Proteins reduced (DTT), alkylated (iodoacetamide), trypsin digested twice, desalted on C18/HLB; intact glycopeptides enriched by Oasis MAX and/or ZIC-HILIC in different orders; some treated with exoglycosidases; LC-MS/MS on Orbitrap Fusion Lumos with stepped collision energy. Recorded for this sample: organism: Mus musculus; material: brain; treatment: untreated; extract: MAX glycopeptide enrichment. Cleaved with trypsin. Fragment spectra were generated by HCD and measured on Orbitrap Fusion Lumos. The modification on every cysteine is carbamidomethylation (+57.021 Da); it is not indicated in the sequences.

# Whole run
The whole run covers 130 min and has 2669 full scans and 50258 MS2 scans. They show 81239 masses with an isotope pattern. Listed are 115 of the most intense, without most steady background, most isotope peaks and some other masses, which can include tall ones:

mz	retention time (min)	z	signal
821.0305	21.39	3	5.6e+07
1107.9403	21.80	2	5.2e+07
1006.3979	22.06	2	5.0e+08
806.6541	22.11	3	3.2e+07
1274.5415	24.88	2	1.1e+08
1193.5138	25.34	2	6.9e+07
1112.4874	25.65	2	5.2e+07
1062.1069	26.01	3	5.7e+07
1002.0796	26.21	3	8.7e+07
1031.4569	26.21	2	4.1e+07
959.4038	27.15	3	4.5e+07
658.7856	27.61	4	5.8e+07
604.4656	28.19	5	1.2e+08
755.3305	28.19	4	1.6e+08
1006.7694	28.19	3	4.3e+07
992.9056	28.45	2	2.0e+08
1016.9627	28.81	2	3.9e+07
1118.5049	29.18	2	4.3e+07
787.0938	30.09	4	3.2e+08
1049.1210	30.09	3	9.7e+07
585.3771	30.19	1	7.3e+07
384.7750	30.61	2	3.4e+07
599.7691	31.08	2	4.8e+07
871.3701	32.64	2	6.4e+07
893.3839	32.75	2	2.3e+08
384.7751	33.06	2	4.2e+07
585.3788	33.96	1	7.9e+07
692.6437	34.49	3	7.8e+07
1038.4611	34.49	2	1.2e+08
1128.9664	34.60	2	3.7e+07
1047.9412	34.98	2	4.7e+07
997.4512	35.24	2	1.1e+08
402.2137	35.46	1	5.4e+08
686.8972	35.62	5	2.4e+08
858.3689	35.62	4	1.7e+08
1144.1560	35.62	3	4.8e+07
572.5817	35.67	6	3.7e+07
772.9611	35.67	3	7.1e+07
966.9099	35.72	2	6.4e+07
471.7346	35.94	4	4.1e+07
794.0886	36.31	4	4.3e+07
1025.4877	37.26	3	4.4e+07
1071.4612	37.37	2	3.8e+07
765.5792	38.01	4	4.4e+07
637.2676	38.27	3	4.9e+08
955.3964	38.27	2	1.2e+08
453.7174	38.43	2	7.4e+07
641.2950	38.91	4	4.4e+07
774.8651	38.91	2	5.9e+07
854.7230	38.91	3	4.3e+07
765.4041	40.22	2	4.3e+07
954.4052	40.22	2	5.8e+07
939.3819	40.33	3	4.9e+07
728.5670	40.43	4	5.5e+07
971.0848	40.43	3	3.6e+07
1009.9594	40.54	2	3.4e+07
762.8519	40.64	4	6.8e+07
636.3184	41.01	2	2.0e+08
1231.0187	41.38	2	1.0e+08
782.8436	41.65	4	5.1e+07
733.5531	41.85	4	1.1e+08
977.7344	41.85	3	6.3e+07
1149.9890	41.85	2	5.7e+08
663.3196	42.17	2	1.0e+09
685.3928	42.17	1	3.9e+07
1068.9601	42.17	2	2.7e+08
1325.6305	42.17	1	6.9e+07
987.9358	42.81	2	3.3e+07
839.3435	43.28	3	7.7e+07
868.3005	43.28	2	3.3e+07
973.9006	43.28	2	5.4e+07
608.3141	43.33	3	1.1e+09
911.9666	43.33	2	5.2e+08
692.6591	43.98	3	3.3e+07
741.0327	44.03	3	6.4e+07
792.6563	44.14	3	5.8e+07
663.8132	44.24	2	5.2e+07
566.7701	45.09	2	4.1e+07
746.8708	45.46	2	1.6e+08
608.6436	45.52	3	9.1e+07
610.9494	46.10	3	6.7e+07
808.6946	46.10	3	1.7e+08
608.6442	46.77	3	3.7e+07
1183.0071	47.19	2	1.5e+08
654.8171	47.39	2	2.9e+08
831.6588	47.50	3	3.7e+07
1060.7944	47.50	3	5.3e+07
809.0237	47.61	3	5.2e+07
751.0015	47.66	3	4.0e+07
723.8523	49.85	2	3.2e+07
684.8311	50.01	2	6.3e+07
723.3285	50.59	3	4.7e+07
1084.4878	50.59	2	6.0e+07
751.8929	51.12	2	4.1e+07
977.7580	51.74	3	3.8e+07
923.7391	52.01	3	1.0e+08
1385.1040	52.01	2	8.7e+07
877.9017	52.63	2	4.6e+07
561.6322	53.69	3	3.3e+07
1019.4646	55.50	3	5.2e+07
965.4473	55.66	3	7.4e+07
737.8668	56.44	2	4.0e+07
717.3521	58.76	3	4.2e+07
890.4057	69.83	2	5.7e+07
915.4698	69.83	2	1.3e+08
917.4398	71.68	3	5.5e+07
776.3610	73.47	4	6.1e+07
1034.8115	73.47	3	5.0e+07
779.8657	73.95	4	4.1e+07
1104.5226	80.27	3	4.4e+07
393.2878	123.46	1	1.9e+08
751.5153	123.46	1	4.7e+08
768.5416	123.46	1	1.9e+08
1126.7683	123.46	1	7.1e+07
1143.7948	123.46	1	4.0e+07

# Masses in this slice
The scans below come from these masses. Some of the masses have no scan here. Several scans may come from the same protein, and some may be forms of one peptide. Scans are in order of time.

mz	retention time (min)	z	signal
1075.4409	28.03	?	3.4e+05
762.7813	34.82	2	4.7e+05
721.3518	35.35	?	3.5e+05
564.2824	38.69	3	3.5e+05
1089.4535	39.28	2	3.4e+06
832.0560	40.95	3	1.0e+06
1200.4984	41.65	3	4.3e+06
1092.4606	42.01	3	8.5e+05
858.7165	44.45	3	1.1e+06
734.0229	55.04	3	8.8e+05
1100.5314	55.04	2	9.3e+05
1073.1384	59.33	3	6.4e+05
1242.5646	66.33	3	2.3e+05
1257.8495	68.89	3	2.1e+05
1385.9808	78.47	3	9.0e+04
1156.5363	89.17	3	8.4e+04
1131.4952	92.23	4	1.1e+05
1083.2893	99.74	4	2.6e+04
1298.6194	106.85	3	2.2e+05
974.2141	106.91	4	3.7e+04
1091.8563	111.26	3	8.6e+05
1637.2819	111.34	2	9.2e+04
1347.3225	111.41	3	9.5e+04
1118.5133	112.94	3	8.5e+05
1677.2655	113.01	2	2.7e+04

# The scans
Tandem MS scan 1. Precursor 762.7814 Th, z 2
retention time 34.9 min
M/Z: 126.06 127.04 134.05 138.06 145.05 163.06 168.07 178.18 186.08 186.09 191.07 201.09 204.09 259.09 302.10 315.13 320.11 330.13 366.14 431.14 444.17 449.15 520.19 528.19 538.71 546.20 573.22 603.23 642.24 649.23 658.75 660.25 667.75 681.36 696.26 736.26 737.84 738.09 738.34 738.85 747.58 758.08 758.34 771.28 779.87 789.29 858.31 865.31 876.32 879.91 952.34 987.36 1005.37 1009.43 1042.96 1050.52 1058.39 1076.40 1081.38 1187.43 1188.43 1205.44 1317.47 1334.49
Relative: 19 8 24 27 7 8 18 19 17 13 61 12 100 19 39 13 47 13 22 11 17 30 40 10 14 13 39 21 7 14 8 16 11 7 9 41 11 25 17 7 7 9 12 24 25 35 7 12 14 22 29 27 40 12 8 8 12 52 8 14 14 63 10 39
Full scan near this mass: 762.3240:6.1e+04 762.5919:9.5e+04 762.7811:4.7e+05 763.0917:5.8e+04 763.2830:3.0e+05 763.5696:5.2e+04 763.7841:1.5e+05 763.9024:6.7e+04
Potential peptides:
#1 NAEEESESEAEEGD [99%]
Protein: eIF5-mimic protein 2 (Bzw1, Q9CQC6)
Identified fragments: y1 = 134.05, b2 = 186.09, y2 = 191.07, internal AE = 201.09, internal EE = 259.09, y3-H2O = 302.10, b3 = 315.13, y3 = 320.11, internal AEE = 330.13, y4-H2O = 431.14, b4 = 444.17, y4 = 449.15, y5 = 520.19, b5 = 573.22, b6-H2O = 642.24, y6 = 649.23, b6 = 660.25, y7 = 736.26, b7-H2O = 771.28, b7 = 789.29, b8-H2O = 858.31, y8 = 865.31, b8 = 876.32, y9 = 952.34, b9-H2O = 987.36, b9 = 1005.37, b10-H2O = 1058.39, b10 = 1076.40, y10 = 1081.38, b11-H2O = 1187.43, b11-H2O 13C = 1188.43, b11 = 1205.44, b12-NH3 = 1317.47, b12 = 1334.49

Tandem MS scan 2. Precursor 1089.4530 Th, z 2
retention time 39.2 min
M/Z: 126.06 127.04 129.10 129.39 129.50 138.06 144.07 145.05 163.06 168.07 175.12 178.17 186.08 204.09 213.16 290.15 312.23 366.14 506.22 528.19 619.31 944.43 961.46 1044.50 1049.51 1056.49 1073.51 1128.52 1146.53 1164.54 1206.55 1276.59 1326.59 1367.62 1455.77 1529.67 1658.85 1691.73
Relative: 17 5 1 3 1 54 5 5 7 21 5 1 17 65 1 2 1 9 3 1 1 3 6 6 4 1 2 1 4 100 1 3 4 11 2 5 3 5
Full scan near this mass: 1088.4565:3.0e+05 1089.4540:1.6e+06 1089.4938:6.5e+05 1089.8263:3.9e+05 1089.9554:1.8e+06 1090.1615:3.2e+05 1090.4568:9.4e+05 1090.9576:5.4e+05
Potential peptides:
#1 DLNISEDR plus an N-glycan near 1216 Da; its composition is open [90%]
Protein: Leucine-rich repeat-containing protein 4 (Lrrc4, Q99PH1)
Identified fragments: ox HexNAc fragment = 138.06, ox HexNAc fragment = 144.07, ox HexNAc-2H2O = 168.07, y1 = 175.12, ox HexNAc-H2O = 186.08, ox HexNAc = 204.09, y2 = 290.15, ox HexHexNAc = 366.14, y4 = 506.22, ox Hex2HexNAc = 528.19, y5 = 619.31, Y0 = 961.46, Y1 = 1164.54, Y2 = 1367.62, Y3 = 1529.67, Y4 = 1691.73

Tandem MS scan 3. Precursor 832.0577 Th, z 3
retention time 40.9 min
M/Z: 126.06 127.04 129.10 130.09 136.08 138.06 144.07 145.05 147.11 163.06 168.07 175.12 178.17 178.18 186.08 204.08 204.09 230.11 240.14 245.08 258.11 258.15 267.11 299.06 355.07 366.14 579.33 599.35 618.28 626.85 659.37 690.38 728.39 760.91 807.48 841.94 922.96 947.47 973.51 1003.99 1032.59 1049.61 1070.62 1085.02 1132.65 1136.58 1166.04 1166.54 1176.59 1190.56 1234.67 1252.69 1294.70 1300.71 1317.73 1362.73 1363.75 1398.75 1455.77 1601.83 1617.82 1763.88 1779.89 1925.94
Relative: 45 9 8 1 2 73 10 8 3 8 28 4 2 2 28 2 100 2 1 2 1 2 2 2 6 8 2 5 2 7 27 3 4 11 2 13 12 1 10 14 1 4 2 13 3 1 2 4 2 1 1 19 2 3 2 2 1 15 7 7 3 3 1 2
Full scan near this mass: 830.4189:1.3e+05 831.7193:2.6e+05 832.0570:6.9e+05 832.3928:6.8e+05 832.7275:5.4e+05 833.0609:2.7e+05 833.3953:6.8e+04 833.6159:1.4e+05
Potential peptides:
#1 TQELRTAKDSDDDDDVTVTVDR [60%]
#2 anything else [40%]
Protein: Syntaxin-1A (Stx1a, O35526), if the peptide is right
Identified fragments: y1 = 175.12, b2 = 230.11, y6 = 690.38

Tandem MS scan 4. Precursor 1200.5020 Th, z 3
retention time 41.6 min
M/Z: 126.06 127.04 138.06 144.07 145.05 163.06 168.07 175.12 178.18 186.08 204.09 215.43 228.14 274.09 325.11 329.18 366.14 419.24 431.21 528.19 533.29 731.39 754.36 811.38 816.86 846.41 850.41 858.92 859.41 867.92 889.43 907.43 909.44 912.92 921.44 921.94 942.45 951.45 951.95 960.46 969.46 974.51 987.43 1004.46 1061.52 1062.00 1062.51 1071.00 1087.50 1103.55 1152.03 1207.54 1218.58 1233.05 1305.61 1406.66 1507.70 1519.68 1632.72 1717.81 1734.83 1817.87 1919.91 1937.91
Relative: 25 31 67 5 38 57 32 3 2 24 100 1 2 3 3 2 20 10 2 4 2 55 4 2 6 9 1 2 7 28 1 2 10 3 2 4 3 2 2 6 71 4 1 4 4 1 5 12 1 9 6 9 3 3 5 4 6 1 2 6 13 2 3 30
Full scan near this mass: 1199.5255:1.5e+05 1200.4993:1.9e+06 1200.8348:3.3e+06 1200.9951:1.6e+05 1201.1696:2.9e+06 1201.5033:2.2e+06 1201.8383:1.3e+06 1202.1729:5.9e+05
Potential peptides:
#1 INTTSDEKDPTNPFR plus an N-glycan near 1865 Da; its composition is open [90%]
Protein: Disintegrin and metalloproteinase domain-containing protein 10 (Adam10, O35598)
Identified fragments: ox HexNAc fragment = 138.06, ox HexNAc fragment = 144.07, ox HexNAc-2H2O = 168.07, y1 = 175.12, ox HexNAc-H2O = 186.08, ox HexNAc = 204.09, b2 = 228.14, b3 = 329.18, ox HexHexNAc = 366.14, y3 = 419.24, ox Hex2HexNAc = 528.19, y4 = 533.29, y6 = 731.39, y13 2+ = 754.36, y14 2+ = 811.38, y7 = 846.41, Y0 2+ = 867.92, b8 = 889.43, Y1 2+ = 969.46, y8 = 974.51, b9-NH3 = 987.43, b9 = 1004.46, Y2 2+ = 1071.00, y9 = 1103.55, Y3 2+ = 1152.03, y10 = 1218.58, Y4 2+ = 1233.05, y11 = 1305.61, y12 = 1406.66, y13 = 1507.70, Y0 = 1734.83, Y1 = 1937.91

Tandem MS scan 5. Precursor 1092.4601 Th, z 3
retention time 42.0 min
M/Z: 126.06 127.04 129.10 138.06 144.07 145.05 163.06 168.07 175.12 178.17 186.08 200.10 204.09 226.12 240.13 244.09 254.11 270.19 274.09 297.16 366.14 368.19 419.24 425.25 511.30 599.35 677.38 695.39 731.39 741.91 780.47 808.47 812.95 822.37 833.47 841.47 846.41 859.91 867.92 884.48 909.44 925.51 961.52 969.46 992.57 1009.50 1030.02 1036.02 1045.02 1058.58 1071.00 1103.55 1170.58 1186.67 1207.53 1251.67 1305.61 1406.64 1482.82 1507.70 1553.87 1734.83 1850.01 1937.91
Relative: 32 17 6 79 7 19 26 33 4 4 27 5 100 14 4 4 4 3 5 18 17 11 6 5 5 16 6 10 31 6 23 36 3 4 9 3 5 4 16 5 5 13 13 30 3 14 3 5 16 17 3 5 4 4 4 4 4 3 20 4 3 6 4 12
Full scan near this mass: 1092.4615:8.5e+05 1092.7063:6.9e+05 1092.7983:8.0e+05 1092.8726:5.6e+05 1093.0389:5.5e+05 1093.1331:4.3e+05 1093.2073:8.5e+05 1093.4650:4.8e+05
Potential peptides:
#1 IN[+1540.5285]TTSDEKDPTNPFR [90%]
Protein: Disintegrin and metalloproteinase domain-containing protein 10 (Adam10, O35598)
Identified fragments: ox HexNAc fragment = 138.06, ox HexNAc fragment = 144.07, ox HexNAc-2H2O = 168.07, y1 = 175.12, ox HexNAc-H2O = 186.08, ox HexNAc = 204.09, ox HexHexNAc = 366.14, y3 = 419.24, y6 = 731.39, Y4 3+ = 822.37, y7 = 846.41, Y0 2+ = 867.92, Y1 2+ = 969.46, Y2 2+ = 1071.00, y9 = 1103.55, y11 = 1305.61, y13 = 1507.70, Y0 = 1734.83, Y1 = 1937.91

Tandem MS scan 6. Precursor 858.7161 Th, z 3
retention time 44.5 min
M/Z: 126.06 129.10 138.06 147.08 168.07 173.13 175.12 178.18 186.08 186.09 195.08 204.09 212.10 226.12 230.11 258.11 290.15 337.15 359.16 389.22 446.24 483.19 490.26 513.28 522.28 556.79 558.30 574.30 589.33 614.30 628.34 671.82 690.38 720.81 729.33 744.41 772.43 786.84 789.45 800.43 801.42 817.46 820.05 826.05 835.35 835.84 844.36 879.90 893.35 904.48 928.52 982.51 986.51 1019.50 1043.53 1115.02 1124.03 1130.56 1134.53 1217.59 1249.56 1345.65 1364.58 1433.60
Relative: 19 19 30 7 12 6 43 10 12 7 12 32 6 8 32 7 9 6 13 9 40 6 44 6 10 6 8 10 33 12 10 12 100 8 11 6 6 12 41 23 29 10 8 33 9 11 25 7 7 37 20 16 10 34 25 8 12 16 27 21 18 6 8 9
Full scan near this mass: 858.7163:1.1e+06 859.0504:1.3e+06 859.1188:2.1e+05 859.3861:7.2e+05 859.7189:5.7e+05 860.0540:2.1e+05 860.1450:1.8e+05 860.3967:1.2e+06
Potential peptides:
#1 TQELRTAKDS[+79.9663]DDDDDVTVTVDR [99%]
Protein: Syntaxin-1A (Stx1a, O35526)
Identified fragments: y1 = 175.12, b2-H2O = 212.10, b2 = 230.11, internal QE = 258.11, y2 = 290.15, b3 = 359.16, y3 = 389.22, y4 = 490.26, b9-H2O 2+ = 513.28, b9 2+ = 522.28, b10-H3PO4 2+ = 556.79, y5 = 589.33, b11-H3PO4 2+ = 614.30, b5 = 628.34, b12-H3PO4 2+ = 671.82, y6 = 690.38, b12 2+ = 720.81, b13-H3PO4 2+ = 729.33, a7 = 772.43, b14-H3PO4 2+ = 786.84, y7 = 789.45, b7 = 800.43, p-H3PO4 3+ = 826.05, b15-H3PO4 2+ = 844.36, b15 2+ = 893.35, y8 = 904.48, b8 = 928.52, y9 = 1019.50, y20-H3PO4 2+ = 1124.03, y10 = 1134.53, y11 = 1249.56, y12 = 1364.58, y13-H3PO4 = 1433.60

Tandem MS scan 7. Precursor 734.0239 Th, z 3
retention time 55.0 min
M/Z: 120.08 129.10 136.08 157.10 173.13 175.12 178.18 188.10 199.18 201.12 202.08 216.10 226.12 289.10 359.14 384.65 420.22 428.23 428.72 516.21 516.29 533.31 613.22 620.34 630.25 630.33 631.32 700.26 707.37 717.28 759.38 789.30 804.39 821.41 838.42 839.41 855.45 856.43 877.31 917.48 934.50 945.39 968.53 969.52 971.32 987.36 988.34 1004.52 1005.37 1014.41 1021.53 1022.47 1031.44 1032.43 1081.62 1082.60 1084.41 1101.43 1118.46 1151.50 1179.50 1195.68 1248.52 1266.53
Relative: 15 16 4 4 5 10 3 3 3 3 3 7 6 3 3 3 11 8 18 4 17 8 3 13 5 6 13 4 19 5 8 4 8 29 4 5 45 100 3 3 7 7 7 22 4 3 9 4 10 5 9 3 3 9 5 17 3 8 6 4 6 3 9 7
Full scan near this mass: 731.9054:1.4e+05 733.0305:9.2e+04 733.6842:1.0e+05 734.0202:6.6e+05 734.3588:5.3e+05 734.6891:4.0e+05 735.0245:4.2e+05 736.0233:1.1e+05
Potential peptides:
#1 NTNDANSCQIIIPQN[+0.9840]QVNR [65%]
#2 NTNDANSCQIIIPQ[+0.9840]NQVNR [30%]
Protein: Rab GDP dissociation inhibitor alpha (Gdi1, P50396) (or a close relative)
Identified fragments (first sequence): y1 = 175.12, a2 = 188.10, internal NS = 202.08, b2 = 216.10, internal PQ = 226.12, internal CQ = 289.10, y7 2+ = 428.72, b5 = 516.21, y4 = 516.29, b6-NH3 = 613.22, b6 = 630.25, y5 = 631.32, b7-NH3 = 700.26, b7 = 717.28, y6 = 759.38, y7-NH3 = 839.41, y7 = 856.43, b8 = 877.31, y8 = 969.52, b9-H2O = 987.36, b9-NH3 = 988.34, b9 = 1005.37, y9 = 1082.60, b10-NH3 = 1101.43, b10 = 1118.46, y10 = 1195.68

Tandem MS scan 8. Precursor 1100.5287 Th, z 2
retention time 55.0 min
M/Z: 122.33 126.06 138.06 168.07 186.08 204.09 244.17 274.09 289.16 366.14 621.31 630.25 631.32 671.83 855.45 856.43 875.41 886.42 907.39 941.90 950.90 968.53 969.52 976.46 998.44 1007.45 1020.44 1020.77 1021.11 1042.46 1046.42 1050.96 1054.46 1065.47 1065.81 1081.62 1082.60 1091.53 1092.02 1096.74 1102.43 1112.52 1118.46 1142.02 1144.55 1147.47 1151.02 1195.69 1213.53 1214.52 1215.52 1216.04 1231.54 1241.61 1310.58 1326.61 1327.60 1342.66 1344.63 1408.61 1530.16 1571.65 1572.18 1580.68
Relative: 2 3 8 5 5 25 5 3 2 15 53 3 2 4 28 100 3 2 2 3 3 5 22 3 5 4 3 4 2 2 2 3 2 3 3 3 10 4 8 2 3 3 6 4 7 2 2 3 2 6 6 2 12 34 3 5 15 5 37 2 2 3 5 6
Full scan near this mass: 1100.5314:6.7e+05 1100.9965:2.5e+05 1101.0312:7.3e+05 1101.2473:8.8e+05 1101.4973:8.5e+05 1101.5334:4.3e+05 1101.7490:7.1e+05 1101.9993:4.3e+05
Potential peptides:
#1 NTNDANSCQIIIPQNQ[+0.9840]VNR [30%]
#2 NTNDANSCQIIIPQN[+0.9840]QVNR [25%]
#3 NTNDANSCQIIIPQNQVNR[+0.9840] [25%]
#4 anything else [20%]
Protein: Rab GDP dissociation inhibitor alpha (Gdi1, P50396) (or a close relative)
Identified fragments (first sequence): y2 = 289.16, b6 = 630.25, y5 = 631.32, y7 = 856.43, y8 = 969.52, y9 = 1082.60, p-H2O 2+ = 1091.53, p-NH3 2+ = 1092.02, b10 = 1118.46, y10 = 1195.69, b11-H2O = 1213.53, b11-NH3 = 1214.52, b11-NH3 13C = 1215.52, b11 = 1231.54, b12-H2O = 1326.61, b12-NH3 = 1327.60, b12 = 1344.63

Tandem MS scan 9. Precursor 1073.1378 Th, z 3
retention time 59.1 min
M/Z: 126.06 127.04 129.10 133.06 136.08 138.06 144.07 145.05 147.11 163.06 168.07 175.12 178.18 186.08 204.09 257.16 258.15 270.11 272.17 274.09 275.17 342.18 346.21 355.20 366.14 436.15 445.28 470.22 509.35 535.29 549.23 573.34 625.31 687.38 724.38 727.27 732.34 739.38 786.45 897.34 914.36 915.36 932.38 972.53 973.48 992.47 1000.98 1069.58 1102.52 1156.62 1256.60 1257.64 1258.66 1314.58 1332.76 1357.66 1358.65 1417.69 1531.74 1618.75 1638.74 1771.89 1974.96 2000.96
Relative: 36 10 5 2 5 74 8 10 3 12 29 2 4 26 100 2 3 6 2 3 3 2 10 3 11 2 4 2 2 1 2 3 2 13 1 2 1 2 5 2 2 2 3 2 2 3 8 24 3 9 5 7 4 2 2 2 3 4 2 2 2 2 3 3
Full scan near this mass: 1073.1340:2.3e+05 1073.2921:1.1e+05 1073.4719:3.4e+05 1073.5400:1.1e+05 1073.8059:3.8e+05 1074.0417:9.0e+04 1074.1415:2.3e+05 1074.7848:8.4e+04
Potential peptides:
#1 GPDLSNCTSPWVNQVAQK with an N-glycan of about 1216 Da, composition not settled [90%]
Protein: Adhesion G protein-coupled receptor L1 (Adgrl1, Q80TR1)
Identified fragments: y1-H2O = 129.10, ox HexNAc fragment = 138.06, ox HexNAc fragment = 144.07, y1 = 147.11, ox HexNAc-2H2O = 168.07, ox HexNAc-H2O = 186.08, ox HexNAc = 204.09, y2-H2O = 257.16, y2-NH3 = 258.15, b3 = 270.11, y2 = 275.17, internal VNQ = 342.18, y3 = 346.21, ox HexHexNAc = 366.14, y4 = 445.28, b5 = 470.22, y9 2+ = 535.29, y5 = 573.34, internal PWVNQ = 625.31, y6 = 687.38, internal PWVNQV = 724.38, b7-NH3 = 727.27, y7 = 786.45, b9-H2O = 914.36, b9-NH3 = 915.36, b9 = 932.38, y8 = 972.53, Y0 2+ = 1000.98, y9 = 1069.58, Y1 2+ = 1102.52, y10 = 1156.62, b12 = 1314.58, y12 = 1417.69, y13 = 1531.74, Y0 = 2000.96

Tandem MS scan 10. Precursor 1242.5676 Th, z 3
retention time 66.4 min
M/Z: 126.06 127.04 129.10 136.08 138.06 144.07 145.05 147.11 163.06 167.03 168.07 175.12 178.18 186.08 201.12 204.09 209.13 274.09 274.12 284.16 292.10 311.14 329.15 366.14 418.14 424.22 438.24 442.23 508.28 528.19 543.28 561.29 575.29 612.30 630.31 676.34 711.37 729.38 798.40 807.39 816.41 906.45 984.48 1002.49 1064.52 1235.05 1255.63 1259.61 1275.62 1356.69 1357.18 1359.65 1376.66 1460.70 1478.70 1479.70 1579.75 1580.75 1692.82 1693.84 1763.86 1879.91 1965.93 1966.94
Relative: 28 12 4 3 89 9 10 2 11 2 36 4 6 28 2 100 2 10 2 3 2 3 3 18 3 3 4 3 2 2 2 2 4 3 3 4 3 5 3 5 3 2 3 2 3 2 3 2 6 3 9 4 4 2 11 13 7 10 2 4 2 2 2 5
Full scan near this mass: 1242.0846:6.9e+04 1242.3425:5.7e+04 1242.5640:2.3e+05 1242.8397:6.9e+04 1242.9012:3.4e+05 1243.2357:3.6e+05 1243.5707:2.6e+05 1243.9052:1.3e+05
Potential peptides: unassigned

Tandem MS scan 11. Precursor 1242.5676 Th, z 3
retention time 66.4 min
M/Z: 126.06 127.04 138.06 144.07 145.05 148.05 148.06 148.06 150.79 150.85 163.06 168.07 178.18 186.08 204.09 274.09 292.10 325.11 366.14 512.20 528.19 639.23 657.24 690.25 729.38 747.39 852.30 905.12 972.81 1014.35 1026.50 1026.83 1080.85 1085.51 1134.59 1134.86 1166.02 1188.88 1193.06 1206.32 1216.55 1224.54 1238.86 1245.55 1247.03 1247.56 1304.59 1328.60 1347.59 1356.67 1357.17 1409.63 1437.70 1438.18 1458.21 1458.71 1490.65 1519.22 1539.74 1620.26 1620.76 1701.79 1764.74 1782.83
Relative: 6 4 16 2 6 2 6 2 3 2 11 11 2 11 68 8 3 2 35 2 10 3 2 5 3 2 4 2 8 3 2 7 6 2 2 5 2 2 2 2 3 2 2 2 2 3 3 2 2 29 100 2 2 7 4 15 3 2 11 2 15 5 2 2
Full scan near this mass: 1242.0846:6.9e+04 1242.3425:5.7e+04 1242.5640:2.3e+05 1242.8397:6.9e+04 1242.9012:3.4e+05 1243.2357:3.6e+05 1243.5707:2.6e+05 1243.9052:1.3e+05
Potential peptides: unidentified

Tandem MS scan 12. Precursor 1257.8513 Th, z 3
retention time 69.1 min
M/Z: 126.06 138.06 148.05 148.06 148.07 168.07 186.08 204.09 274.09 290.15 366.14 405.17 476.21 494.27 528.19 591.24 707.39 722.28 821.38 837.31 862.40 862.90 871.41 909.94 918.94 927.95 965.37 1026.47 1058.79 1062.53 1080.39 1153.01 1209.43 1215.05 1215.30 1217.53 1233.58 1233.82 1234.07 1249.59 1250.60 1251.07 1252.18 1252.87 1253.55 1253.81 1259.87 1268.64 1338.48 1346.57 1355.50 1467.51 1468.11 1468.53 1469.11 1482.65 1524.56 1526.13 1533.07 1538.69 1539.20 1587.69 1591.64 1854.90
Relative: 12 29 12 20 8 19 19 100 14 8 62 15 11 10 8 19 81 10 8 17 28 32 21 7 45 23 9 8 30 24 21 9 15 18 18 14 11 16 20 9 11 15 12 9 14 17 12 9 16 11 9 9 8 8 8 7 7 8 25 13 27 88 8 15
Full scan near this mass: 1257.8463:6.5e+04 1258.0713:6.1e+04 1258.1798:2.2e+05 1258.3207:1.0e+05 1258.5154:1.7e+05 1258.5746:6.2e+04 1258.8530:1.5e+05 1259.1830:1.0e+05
Potential peptides:
#1 HSGLVNVPEEPIEEEEEEEEEEEDQDMDADDR [90%]
Protein: Nuclear cap-binding protein subunit 3 (Ncbp3, Q8BZR9)
Identified fragments: y2 = 290.15, y3 = 405.17, y4 = 476.21, b5 = 494.27, y5 = 591.24, b7 = 707.39, y6 = 722.28, y7 = 837.31, y8 = 965.37, b10 = 1062.53, y9 = 1080.39, b20 2+ = 1153.01, y10 = 1209.43, b21 2+ = 1217.53, p-NH3 3+ = 1252.18, y11 = 1338.48, b23 2+ = 1346.57, y22 2+ = 1355.50, y12 = 1467.51, b25 2+ = 1468.11, y25-NH3 2+ = 1524.56, y25 2+ = 1533.07

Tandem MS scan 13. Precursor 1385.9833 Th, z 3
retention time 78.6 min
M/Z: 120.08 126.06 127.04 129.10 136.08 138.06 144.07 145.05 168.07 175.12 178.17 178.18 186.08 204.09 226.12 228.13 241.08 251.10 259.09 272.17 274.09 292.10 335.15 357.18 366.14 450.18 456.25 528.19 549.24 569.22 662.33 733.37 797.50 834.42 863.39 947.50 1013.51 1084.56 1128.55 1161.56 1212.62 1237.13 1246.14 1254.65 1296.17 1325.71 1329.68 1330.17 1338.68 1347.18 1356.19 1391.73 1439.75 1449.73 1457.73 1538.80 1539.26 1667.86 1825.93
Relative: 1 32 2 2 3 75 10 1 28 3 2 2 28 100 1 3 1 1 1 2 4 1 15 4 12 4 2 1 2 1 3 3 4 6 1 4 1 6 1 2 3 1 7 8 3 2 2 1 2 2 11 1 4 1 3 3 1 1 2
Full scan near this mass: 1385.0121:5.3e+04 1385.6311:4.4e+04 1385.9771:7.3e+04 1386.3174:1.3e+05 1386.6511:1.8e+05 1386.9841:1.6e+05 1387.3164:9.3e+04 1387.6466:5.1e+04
Potential peptides:
#1 VQEVLNGTEVNLQHLTALVDCR plus an N-glycan near 1648 Da; its composition is open [90%]
Protein: Protein tweety homolog 3 (Ttyh3, Q6P5F7)
Identified fragments: ox HexNAc fragment = 138.06, ox HexNAc fragment = 144.07, ox HexNAc-2H2O = 168.07, y1 = 175.12, ox HexNAc-H2O = 186.08, ox HexNAc = 204.09, b2 = 228.13, y2 = 335.15, b3 = 357.18, ox HexHexNAc = 366.14, y3 = 450.18, b4 = 456.25, ox Hex2HexNAc = 528.19, y4 = 549.24, y5 = 662.33, y6 = 733.37, y7 = 834.42, y8 = 947.50, y9 = 1084.56, y10 = 1212.62, Y0 2+ = 1254.65, y11 = 1325.71, Y1 2+ = 1356.19, y12 = 1439.75, Y2 2+ = 1457.73, y13 = 1538.80, y14 = 1667.86, y16 = 1825.93

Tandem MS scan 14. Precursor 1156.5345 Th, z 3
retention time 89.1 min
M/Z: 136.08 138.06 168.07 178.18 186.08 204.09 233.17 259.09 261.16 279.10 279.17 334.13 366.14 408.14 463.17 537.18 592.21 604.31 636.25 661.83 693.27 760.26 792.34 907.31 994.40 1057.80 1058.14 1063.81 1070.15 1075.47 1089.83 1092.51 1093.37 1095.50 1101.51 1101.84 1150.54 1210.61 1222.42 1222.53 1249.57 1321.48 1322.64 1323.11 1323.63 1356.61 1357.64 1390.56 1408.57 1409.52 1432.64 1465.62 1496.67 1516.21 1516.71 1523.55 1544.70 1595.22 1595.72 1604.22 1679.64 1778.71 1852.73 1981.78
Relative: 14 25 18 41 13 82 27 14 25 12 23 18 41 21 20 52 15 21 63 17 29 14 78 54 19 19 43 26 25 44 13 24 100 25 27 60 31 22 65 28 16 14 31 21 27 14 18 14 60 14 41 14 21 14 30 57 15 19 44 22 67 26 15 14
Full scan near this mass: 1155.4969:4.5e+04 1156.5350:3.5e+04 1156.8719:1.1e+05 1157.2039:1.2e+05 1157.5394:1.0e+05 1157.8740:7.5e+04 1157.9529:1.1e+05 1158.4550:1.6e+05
Potential peptides:
#1 LFSQQGYFLQMHPDGTIDGTKDENSDYTLF [60%]
#2 anything else [40%]
Protein: Fibroblast growth factor 12 (Fgf12, P61329), if the peptide is right
Identified fragments: immonium Y = 136.08, a2 = 233.17, b2 = 261.16, y2 = 279.17, b5 = 604.31, p-H2O 3+ = 1150.54, y25 2+ = 1432.64, y26 2+ = 1496.67, b27 2+ = 1544.70, b28 2+ = 1595.22, b28 2+ 13C = 1595.72, y28 2+ = 1604.22

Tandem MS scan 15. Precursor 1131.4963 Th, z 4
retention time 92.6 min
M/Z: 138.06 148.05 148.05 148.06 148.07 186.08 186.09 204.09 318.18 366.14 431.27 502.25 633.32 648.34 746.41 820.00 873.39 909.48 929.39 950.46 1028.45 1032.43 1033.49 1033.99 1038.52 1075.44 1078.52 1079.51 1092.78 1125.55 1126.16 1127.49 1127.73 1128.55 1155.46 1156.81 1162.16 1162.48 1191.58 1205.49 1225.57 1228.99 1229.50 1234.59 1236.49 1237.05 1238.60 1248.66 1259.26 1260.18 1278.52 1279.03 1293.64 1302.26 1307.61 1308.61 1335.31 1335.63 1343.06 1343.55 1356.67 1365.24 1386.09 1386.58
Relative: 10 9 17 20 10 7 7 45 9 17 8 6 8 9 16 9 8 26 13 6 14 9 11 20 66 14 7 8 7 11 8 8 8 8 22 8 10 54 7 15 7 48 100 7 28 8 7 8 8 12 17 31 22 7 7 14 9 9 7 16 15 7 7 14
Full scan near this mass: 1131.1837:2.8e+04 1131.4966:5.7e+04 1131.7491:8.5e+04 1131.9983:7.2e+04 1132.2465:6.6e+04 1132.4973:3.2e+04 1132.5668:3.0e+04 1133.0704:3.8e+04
Potential peptides:
#1 FVAISDLYEPIDDGSESQVFCSCSYDATTHFETTCNDIK via the M+1 peak [85%]
#2 anything else [15%]
Protein: Rab GDP dissociation inhibitor alpha (Gdi1, P50396)
Identified fragments: b3 = 318.18, b4 = 431.27, b6 = 633.32, b7 = 746.41, b8 = 909.48, b9 = 1038.52, y18 2+ = 1075.44, y19 2+ = 1155.46, y30 3+ = 1162.16, y20 2+ = 1228.99, y20 2+ 13C = 1229.50, b11 = 1248.66, y21 2+ = 1278.52, y21 2+ 13C = 1279.03, y23 2+ = 1386.09

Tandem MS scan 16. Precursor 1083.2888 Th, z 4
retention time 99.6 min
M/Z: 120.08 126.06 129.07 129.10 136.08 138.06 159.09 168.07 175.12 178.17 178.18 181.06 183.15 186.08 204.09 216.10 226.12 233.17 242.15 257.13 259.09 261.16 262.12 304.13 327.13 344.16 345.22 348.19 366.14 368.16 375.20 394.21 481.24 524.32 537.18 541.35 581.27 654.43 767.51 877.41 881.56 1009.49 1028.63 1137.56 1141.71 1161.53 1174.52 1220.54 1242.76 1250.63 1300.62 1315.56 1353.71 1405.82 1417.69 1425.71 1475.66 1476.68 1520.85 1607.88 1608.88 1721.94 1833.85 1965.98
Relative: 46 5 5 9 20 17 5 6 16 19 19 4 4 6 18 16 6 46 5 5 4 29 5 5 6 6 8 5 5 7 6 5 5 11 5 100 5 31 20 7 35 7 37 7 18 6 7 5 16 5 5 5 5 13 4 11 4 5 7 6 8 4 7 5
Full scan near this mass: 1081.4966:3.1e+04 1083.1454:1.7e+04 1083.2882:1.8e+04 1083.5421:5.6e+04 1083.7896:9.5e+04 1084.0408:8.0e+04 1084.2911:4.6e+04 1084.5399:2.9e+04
Potential peptides:
#1 LFSQQGYFLQMHPDGTIDGTKDENSDYTLFNLIPVGLR [90%]
Protein: Fibroblast growth factor 12 (Fgf12, P61329)
Identified fragments: immonium F = 120.08, immonium Y = 136.08, y1 = 175.12, internal SQ = 216.10, a2 = 233.17, internal LQ = 242.15, internal QQ = 257.13, b2 = 261.16, internal FN = 262.12, internal SQQ = 344.16, y3 = 345.22, b3 = 348.19, internal GYF = 368.16, internal LFN = 375.20, internal GYFL = 481.24, y5-NH3 = 524.32, y5 = 541.35, y6 = 654.43, y7 = 767.51, y8 = 881.56, y9 = 1028.63, y10 = 1141.71, y11 = 1242.76, y12 = 1405.82, y26 2+ = 1425.71, y13 = 1520.85, y14 = 1607.88, y14 13C = 1608.88, y15 = 1721.94, y17 = 1965.98

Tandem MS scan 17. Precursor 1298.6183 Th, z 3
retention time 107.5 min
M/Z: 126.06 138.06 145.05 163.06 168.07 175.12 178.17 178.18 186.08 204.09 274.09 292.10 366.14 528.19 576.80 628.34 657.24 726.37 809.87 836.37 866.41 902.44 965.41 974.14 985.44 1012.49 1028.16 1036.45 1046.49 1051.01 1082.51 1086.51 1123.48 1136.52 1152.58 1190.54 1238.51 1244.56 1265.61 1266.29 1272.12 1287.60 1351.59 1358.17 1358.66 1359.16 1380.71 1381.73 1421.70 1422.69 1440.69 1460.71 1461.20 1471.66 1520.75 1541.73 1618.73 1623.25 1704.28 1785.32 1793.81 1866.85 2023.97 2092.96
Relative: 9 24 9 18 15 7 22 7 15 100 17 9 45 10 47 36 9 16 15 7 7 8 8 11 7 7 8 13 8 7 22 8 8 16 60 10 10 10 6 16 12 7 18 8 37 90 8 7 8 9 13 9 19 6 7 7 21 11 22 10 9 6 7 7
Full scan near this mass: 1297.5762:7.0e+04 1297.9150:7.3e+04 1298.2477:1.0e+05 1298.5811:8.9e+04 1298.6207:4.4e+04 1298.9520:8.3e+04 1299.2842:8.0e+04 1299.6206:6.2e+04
Potential peptides:
#1 TLYEEAEEASDISQQVANLAIS[+79.9663]PTTPGPSWPGDALR [85%]
#2 anything else [15%]
Protein: Neurochondrin (Ncdn, Q9Z0E0)
Identified fragments: y1 = 175.12, y11 2+ = 576.80, y6 = 628.34, y14 2+ = 726.37, y15 2+ = 809.87, b7 = 836.37, y16 2+ = 866.41, b8 = 965.41, b9 = 1036.45, y20 2+ = 1051.01, b10 = 1123.48, y11 = 1152.58, b11 = 1238.51, y24 2+ = 1272.12, b12 = 1351.59, y27-H3PO4 2+ = 1380.71, y15-H3PO4 = 1520.75, y15 = 1618.73, b16 = 1793.81

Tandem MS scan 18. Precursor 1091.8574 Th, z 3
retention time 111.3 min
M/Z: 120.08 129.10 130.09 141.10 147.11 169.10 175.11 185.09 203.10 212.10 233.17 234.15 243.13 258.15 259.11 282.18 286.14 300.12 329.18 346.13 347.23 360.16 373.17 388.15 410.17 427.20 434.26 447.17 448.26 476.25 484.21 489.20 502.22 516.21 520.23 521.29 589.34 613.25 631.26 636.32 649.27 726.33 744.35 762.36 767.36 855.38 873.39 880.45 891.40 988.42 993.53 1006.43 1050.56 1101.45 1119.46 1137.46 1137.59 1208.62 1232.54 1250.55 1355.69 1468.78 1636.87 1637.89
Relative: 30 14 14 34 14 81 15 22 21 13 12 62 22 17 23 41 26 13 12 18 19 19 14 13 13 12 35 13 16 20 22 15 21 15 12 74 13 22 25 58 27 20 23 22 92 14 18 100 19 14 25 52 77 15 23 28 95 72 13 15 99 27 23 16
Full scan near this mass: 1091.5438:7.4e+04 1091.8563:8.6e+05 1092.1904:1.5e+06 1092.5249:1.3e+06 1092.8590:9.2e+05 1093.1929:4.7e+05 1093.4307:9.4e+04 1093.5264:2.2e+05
Potential peptides:
#1 TTTSEELEDMLESGNPAIFASGIIMDSSISK [99%]
Protein: Syntaxin-1A (Stx1a, O35526)
Identified fragments: immonium F = 120.08, y1-H2O = 129.10, y1-NH3 = 130.09, internal PA-CO = 141.10, y1 = 147.11, internal PA = 169.10, a2 = 175.11, b2-H2O = 185.09, b2 = 203.10, internal NP = 212.10, y2 = 234.15, internal EL = 243.13, internal SGI = 258.15, internal SGN = 259.11, internal PAI = 282.18, b3-H2O = 286.14, internal ASGI = 329.18, internal SEE = 346.13, y3 = 347.23, internal DML = 360.16, b4-H2O = 373.17, internal ESGN = 388.15, y4 = 434.26, internal LEDM = 489.20, b5-H2O = 502.22, b5 = 520.23, y5 = 521.29, b6-H2O = 631.26, y6 = 636.32, b6 = 649.27, b7-H2O = 744.35, b7 = 762.36, y7 = 767.36, b8-H2O = 873.39, y8 = 880.45, b8 = 891.40, b9-H2O = 988.42, y9 = 993.53, b9 = 1006.43, y10 = 1050.56, b10-H2O = 1119.46, b10 = 1137.46, y11 = 1137.59, y12 = 1208.62, b11-H2O = 1232.54, b11 = 1250.55, y13 = 1355.69, y14 = 1468.78, y16 = 1636.87

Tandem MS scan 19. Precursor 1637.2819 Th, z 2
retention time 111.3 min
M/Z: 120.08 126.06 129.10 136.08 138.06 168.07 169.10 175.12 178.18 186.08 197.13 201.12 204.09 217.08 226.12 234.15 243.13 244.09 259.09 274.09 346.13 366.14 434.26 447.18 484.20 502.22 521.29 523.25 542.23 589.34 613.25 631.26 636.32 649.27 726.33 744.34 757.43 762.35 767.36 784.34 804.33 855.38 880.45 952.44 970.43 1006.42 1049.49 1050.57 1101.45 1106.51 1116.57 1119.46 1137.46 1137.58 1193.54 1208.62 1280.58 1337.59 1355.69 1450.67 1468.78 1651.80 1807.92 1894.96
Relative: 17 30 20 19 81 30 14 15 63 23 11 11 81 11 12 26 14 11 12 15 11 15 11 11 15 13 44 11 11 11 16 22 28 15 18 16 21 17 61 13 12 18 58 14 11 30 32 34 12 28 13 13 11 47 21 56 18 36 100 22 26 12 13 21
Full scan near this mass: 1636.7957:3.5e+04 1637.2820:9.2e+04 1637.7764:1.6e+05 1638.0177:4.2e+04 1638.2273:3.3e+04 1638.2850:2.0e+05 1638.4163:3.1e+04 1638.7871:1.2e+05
Same neutral mass as scan 18, in a different charge state and at about the same time. The peaks in common include that scan's y5, y6, y7, y8, y11, y12, y13 and y14.
Potential peptides:
#1 TTTSEELEDMLESGNPAIFASGIIMDSSISK [99%]
Protein: Syntaxin-1A (Stx1a, O35526)
Identified fragments: immonium F = 120.08, y1-H2O = 129.10, internal PA = 169.10, internal SI = 201.12, internal SE = 217.08, y2 = 234.15, internal EL = 243.13, internal EE = 259.09, internal SEE = 346.13, y4 = 434.26, internal TSEE = 447.18, b5-H2O = 502.22, y5 = 521.29, b6-H2O = 631.26, y6 = 636.32, b6 = 649.27, b7-H2O = 744.34, b7 = 762.35, y7 = 767.36, y8 = 880.45, b9 = 1006.42, b10-H2O = 1119.46, b10 = 1137.46, y11 = 1137.58, y12 = 1208.62, y13 = 1355.69, y14 = 1468.78, y18 = 1807.92, y19 = 1894.96

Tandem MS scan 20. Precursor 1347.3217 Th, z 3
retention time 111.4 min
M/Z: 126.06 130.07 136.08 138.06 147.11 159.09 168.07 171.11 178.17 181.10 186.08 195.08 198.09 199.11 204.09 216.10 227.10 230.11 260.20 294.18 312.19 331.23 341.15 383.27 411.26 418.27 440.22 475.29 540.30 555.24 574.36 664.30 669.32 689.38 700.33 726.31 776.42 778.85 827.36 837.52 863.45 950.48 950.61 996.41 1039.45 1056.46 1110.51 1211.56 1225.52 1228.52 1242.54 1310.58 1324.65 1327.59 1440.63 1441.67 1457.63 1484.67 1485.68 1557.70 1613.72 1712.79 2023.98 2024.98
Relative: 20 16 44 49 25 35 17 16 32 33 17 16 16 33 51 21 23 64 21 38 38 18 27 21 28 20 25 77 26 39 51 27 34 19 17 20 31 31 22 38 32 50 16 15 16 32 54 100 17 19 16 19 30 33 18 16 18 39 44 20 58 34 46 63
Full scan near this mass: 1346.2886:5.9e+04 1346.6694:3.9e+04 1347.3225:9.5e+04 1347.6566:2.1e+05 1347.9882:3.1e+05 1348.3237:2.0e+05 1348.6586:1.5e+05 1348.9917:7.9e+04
Potential peptides:
#1 TQPENVDGNTWSQVIALYPTLVECITCSSSDVGSALK [99%]
Protein: Protein MON2 homolog (Mon2, Q80TL7)
Identified fragments: immonium Y = 136.08, y1 = 147.11, immonium W = 159.09, internal PT-CO = 171.11, internal PT-H2O = 181.10, internal NT-H2O = 198.09, internal PT = 199.11, internal NT = 216.10, internal PE = 227.10, b2 = 230.11, y2 = 260.20, internal PTL-H2O = 294.18, internal PTL = 312.19, y3 = 331.23, internal PEN = 341.15, internal PTLV = 411.26, y4 = 418.27, internal PENV = 440.22, y5 = 475.29, internal PTLVE = 540.30, internal PENVD = 555.24, y6 = 574.36, b6 = 669.32, y7 = 689.38, internal PTLVEC = 700.33, y8 = 776.42, y9 = 863.45, y10 = 950.48, b10 = 1056.46, y11 = 1110.51, y12 = 1211.56, b11-NH3 = 1225.52, b11 = 1242.54, y13 = 1324.65, b13 = 1457.63, y14 = 1484.67, y14 13C = 1485.68, y15 = 1613.72, y16 = 1712.79, y19 = 2023.98, y19 13C = 2024.98

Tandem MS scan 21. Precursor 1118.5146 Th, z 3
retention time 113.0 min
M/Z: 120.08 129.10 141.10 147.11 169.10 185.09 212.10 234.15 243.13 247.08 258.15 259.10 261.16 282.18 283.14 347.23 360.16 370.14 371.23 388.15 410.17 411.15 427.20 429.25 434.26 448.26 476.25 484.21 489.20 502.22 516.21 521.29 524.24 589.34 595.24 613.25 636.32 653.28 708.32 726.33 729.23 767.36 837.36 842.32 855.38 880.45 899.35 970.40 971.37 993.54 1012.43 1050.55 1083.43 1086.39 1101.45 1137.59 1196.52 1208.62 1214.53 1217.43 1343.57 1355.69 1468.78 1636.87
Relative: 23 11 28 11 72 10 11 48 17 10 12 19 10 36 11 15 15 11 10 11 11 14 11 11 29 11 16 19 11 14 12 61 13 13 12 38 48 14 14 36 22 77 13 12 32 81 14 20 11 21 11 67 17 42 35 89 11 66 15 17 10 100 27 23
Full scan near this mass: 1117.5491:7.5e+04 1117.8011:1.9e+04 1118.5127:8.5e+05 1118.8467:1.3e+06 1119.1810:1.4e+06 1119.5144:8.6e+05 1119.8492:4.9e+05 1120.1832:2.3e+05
Potential peptides:
#1 TTTS[+79.9663]EELEDMLESGNPAIFASGIIMDSSISK [40%]
#2 TT[+79.9663]TSEELEDMLESGNPAIFASGIIMDSSISK [25%]
#3 TTT[+79.9663]SEELEDMLESGNPAIFASGIIMDSSISK [20%]
#4 T[+79.9663]TTSEELEDMLESGNPAIFASGIIMDSSISK [15%]
Protein: Syntaxin-1A (Stx1a, O35526)
Identified fragments (first sequence): immonium F = 120.08, y1-H2O = 129.10, internal PA-CO = 141.10, y1 = 147.11, internal PA = 169.10, b2-H2O = 185.09, internal NP = 212.10, y2 = 234.15, internal EL = 243.13, internal DM = 247.08, internal SGI = 258.15, internal SGN = 259.10, internal IF = 261.16, internal PAI = 282.18, internal NPA = 283.14, y3 = 347.23, internal DML = 360.16, internal SGII = 371.23, internal ESGN = 388.15, internal PAIF = 429.25, y4 = 434.26, internal LEDM = 489.20, b5-H3PO4 = 502.22, y5 = 521.29, y6 = 636.32, b6 = 729.23, y7 = 767.36, b7 = 842.32, y8 = 880.45, y9 = 993.54, y10 = 1050.55, b9 = 1086.39, y11 = 1137.59, y12 = 1208.62, b10 = 1217.43, y13 = 1355.69, y14 = 1468.78, y16 = 1636.87

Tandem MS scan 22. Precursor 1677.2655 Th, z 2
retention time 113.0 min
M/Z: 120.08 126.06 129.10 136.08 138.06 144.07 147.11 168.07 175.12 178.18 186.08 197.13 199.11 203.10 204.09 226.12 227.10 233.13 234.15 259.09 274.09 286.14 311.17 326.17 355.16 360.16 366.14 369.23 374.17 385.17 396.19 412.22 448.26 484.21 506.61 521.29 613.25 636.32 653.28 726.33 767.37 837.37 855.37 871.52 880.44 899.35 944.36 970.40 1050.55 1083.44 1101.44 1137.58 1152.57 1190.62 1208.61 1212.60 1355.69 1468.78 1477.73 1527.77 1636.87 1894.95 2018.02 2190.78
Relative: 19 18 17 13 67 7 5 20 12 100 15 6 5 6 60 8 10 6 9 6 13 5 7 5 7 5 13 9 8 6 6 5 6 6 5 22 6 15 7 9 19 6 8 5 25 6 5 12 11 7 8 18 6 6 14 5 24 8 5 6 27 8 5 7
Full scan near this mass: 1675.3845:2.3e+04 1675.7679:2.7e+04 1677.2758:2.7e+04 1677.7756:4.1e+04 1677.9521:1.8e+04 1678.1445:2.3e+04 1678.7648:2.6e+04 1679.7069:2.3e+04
Potential peptides:
#1 TTTS[+79.9663]EELEDMLESGNPAIFASGIIMDSSISK [40%]
#2 TTT[+79.9663]SEELEDMLESGNPAIFASGIIMDSSISK [25%]
#3 TTTSEELEDMLES[+79.9663]GNPAIFASGIIMDSSISK [10%]
#4 T[+79.9663]TTSEELEDMLESGNPAIFASGIIMDSSISK [10%]
#5 anything else [15%]
Protein: Syntaxin-1A (Stx1a, O35526)
Identified fragments (first sequence): immonium F = 120.08, y1-H2O = 129.10, y1 = 147.11, b2 = 203.10, y2 = 234.15, b3-H2O = 286.14, internal DML = 360.16, internal MLE = 374.17, y5 = 521.29, y6 = 636.32, y7 = 767.37, y8 = 880.44, y10 = 1050.55, y11 = 1137.58, y12-H2O = 1190.62, y12 = 1208.61, y13 = 1355.69, y14 = 1468.78, y16 = 1636.87, y19 = 1894.95

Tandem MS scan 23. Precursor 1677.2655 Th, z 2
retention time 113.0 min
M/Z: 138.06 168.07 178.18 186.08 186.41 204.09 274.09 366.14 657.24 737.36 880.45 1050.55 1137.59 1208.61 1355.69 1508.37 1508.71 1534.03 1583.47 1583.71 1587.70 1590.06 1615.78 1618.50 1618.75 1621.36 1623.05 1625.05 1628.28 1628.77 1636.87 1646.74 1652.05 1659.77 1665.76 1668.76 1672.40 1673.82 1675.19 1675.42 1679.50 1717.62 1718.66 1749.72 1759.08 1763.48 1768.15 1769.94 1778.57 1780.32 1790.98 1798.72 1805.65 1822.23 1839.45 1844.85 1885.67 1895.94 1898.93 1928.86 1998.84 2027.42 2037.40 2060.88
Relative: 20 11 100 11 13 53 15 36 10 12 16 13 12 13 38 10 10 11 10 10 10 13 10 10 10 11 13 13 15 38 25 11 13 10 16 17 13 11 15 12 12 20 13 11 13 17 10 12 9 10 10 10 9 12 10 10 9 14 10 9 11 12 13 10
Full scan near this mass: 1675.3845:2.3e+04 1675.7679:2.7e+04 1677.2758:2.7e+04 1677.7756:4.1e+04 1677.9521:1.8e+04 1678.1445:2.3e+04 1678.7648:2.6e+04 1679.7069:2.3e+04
Potential peptides:
#1 T[+79.9663]TTSEELEDMLESGNPAIFASGIIMDSSISK [40%]
#2 TTTSEELEDMLES[+79.9663]GNPAIFASGIIMDSSISK [10%]
#3 anything else [50%]
Protein: Syntaxin-1A (Stx1a, O35526), if the peptide is right
Identified fragments (first sequence): y8 = 880.45, y10 = 1050.55, y11 = 1137.59, y12 = 1208.61, y13 = 1355.69, p-H3PO4 2+ = 1628.28, p-H3PO4 2+ 13C = 1628.77, y16 = 1636.87, p-NH3 2+ = 1668.76, b15 = 1717.62, b18 = 1998.84

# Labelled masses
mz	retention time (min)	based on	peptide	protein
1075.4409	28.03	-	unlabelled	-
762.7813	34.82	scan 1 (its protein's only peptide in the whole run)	NAEEESESEAEEGD	Bzw1 (rests on one peptide)
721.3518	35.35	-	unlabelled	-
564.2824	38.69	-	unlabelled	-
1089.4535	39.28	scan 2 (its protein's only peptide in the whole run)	DLNISEDR carrying about 1216 Da of N-glycan of unsettled composition	Lrrc4 (rests on one peptide)
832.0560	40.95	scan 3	TQELRTAKDSDDDDDVTVTVDR (uncertain)	Stx1a, if the peptide is right
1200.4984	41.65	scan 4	INTTSDEKDPTNPFR with an N-glycan of about 1865 Da, composition not settled	Adam10
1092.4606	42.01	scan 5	IN[+1540.5285]TTSDEKDPTNPFR	Adam10
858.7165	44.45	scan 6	TQELRTAKDS[+79.9663]DDDDDVTVTVDR	Stx1a
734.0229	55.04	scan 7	NTNDANSCQIIIPQN[+0.9840]QVNR (site uncertain)	Gdi1 (or a close relative)
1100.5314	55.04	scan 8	NTNDANSCQIIIPQNQ[+0.9840]VNR (site uncertain)	Gdi1 (or a close relative)
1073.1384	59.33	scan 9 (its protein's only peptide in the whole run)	GPDLSNCTSPWVNQVAQK, glycosylated (about 1216 Da of glycan, composition uncertain)	Adgrl1 (rests on one peptide)
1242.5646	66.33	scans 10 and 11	unlabelled	-
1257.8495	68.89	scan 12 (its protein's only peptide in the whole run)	HSGLVNVPEEPIEEEEEEEEEEEDQDMDADDR	Ncbp3 (rests on one peptide)
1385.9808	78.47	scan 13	VQEVLNGTEVNLQHLTALVDCR with an N-glycan of about 1648 Da, composition not settled	Ttyh3
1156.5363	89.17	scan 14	LFSQQGYFLQMHPDGTIDGTKDENSDYTLF (uncertain)	Fgf12, if the peptide is right
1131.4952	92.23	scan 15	FVAISDLYEPIDDGSESQVFCSCSYDATTHFETTCNDIK via the M+1 peak	Gdi1
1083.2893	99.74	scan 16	LFSQQGYFLQMHPDGTIDGTKDENSDYTLFNLIPVGLR	Fgf12
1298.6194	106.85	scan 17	TLYEEAEEASDISQQVANLAIS[+79.9663]PTTPGPSWPGDALR	Ncdn
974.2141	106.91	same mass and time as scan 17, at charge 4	TLYEEAEEASDISQQVANLAIS[+79.9663]PTTPGPSWPGDALR	Ncdn
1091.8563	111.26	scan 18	TTTSEELEDMLESGNPAIFASGIIMDSSISK	Stx1a
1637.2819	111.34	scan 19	TTTSEELEDMLESGNPAIFASGIIMDSSISK	Stx1a
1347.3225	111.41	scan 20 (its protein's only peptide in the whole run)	TQPENVDGNTWSQVIALYPTLVECITCSSSDVGSALK	Mon2 (rests on one peptide)
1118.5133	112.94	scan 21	TTTS[+79.9663]EELEDMLESGNPAIFASGIIMDSSISK (site uncertain)	Stx1a
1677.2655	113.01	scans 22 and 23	T[+79.9663]TTSEELEDMLESGNPAIFASGIIMDSSISK (only a guess)	Stx1a, if the peptide is right

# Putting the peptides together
- Scans 6, 18, 19, 21 and 22: 2 peptides of Syntaxin-1A (Stx1a, O35526). These scans cover residues 5-26 and 159-189 of its 288 residues. Scans 3 and 23 may belong here too.
- Scans 7, 8 and 15: 2 peptides of Rab GDP dissociation inhibitor alpha (Gdi1, P50396). These scans cover residues 310-328 and 380-418 of its 447 residues. 1 of the peptides could also come from a close relative.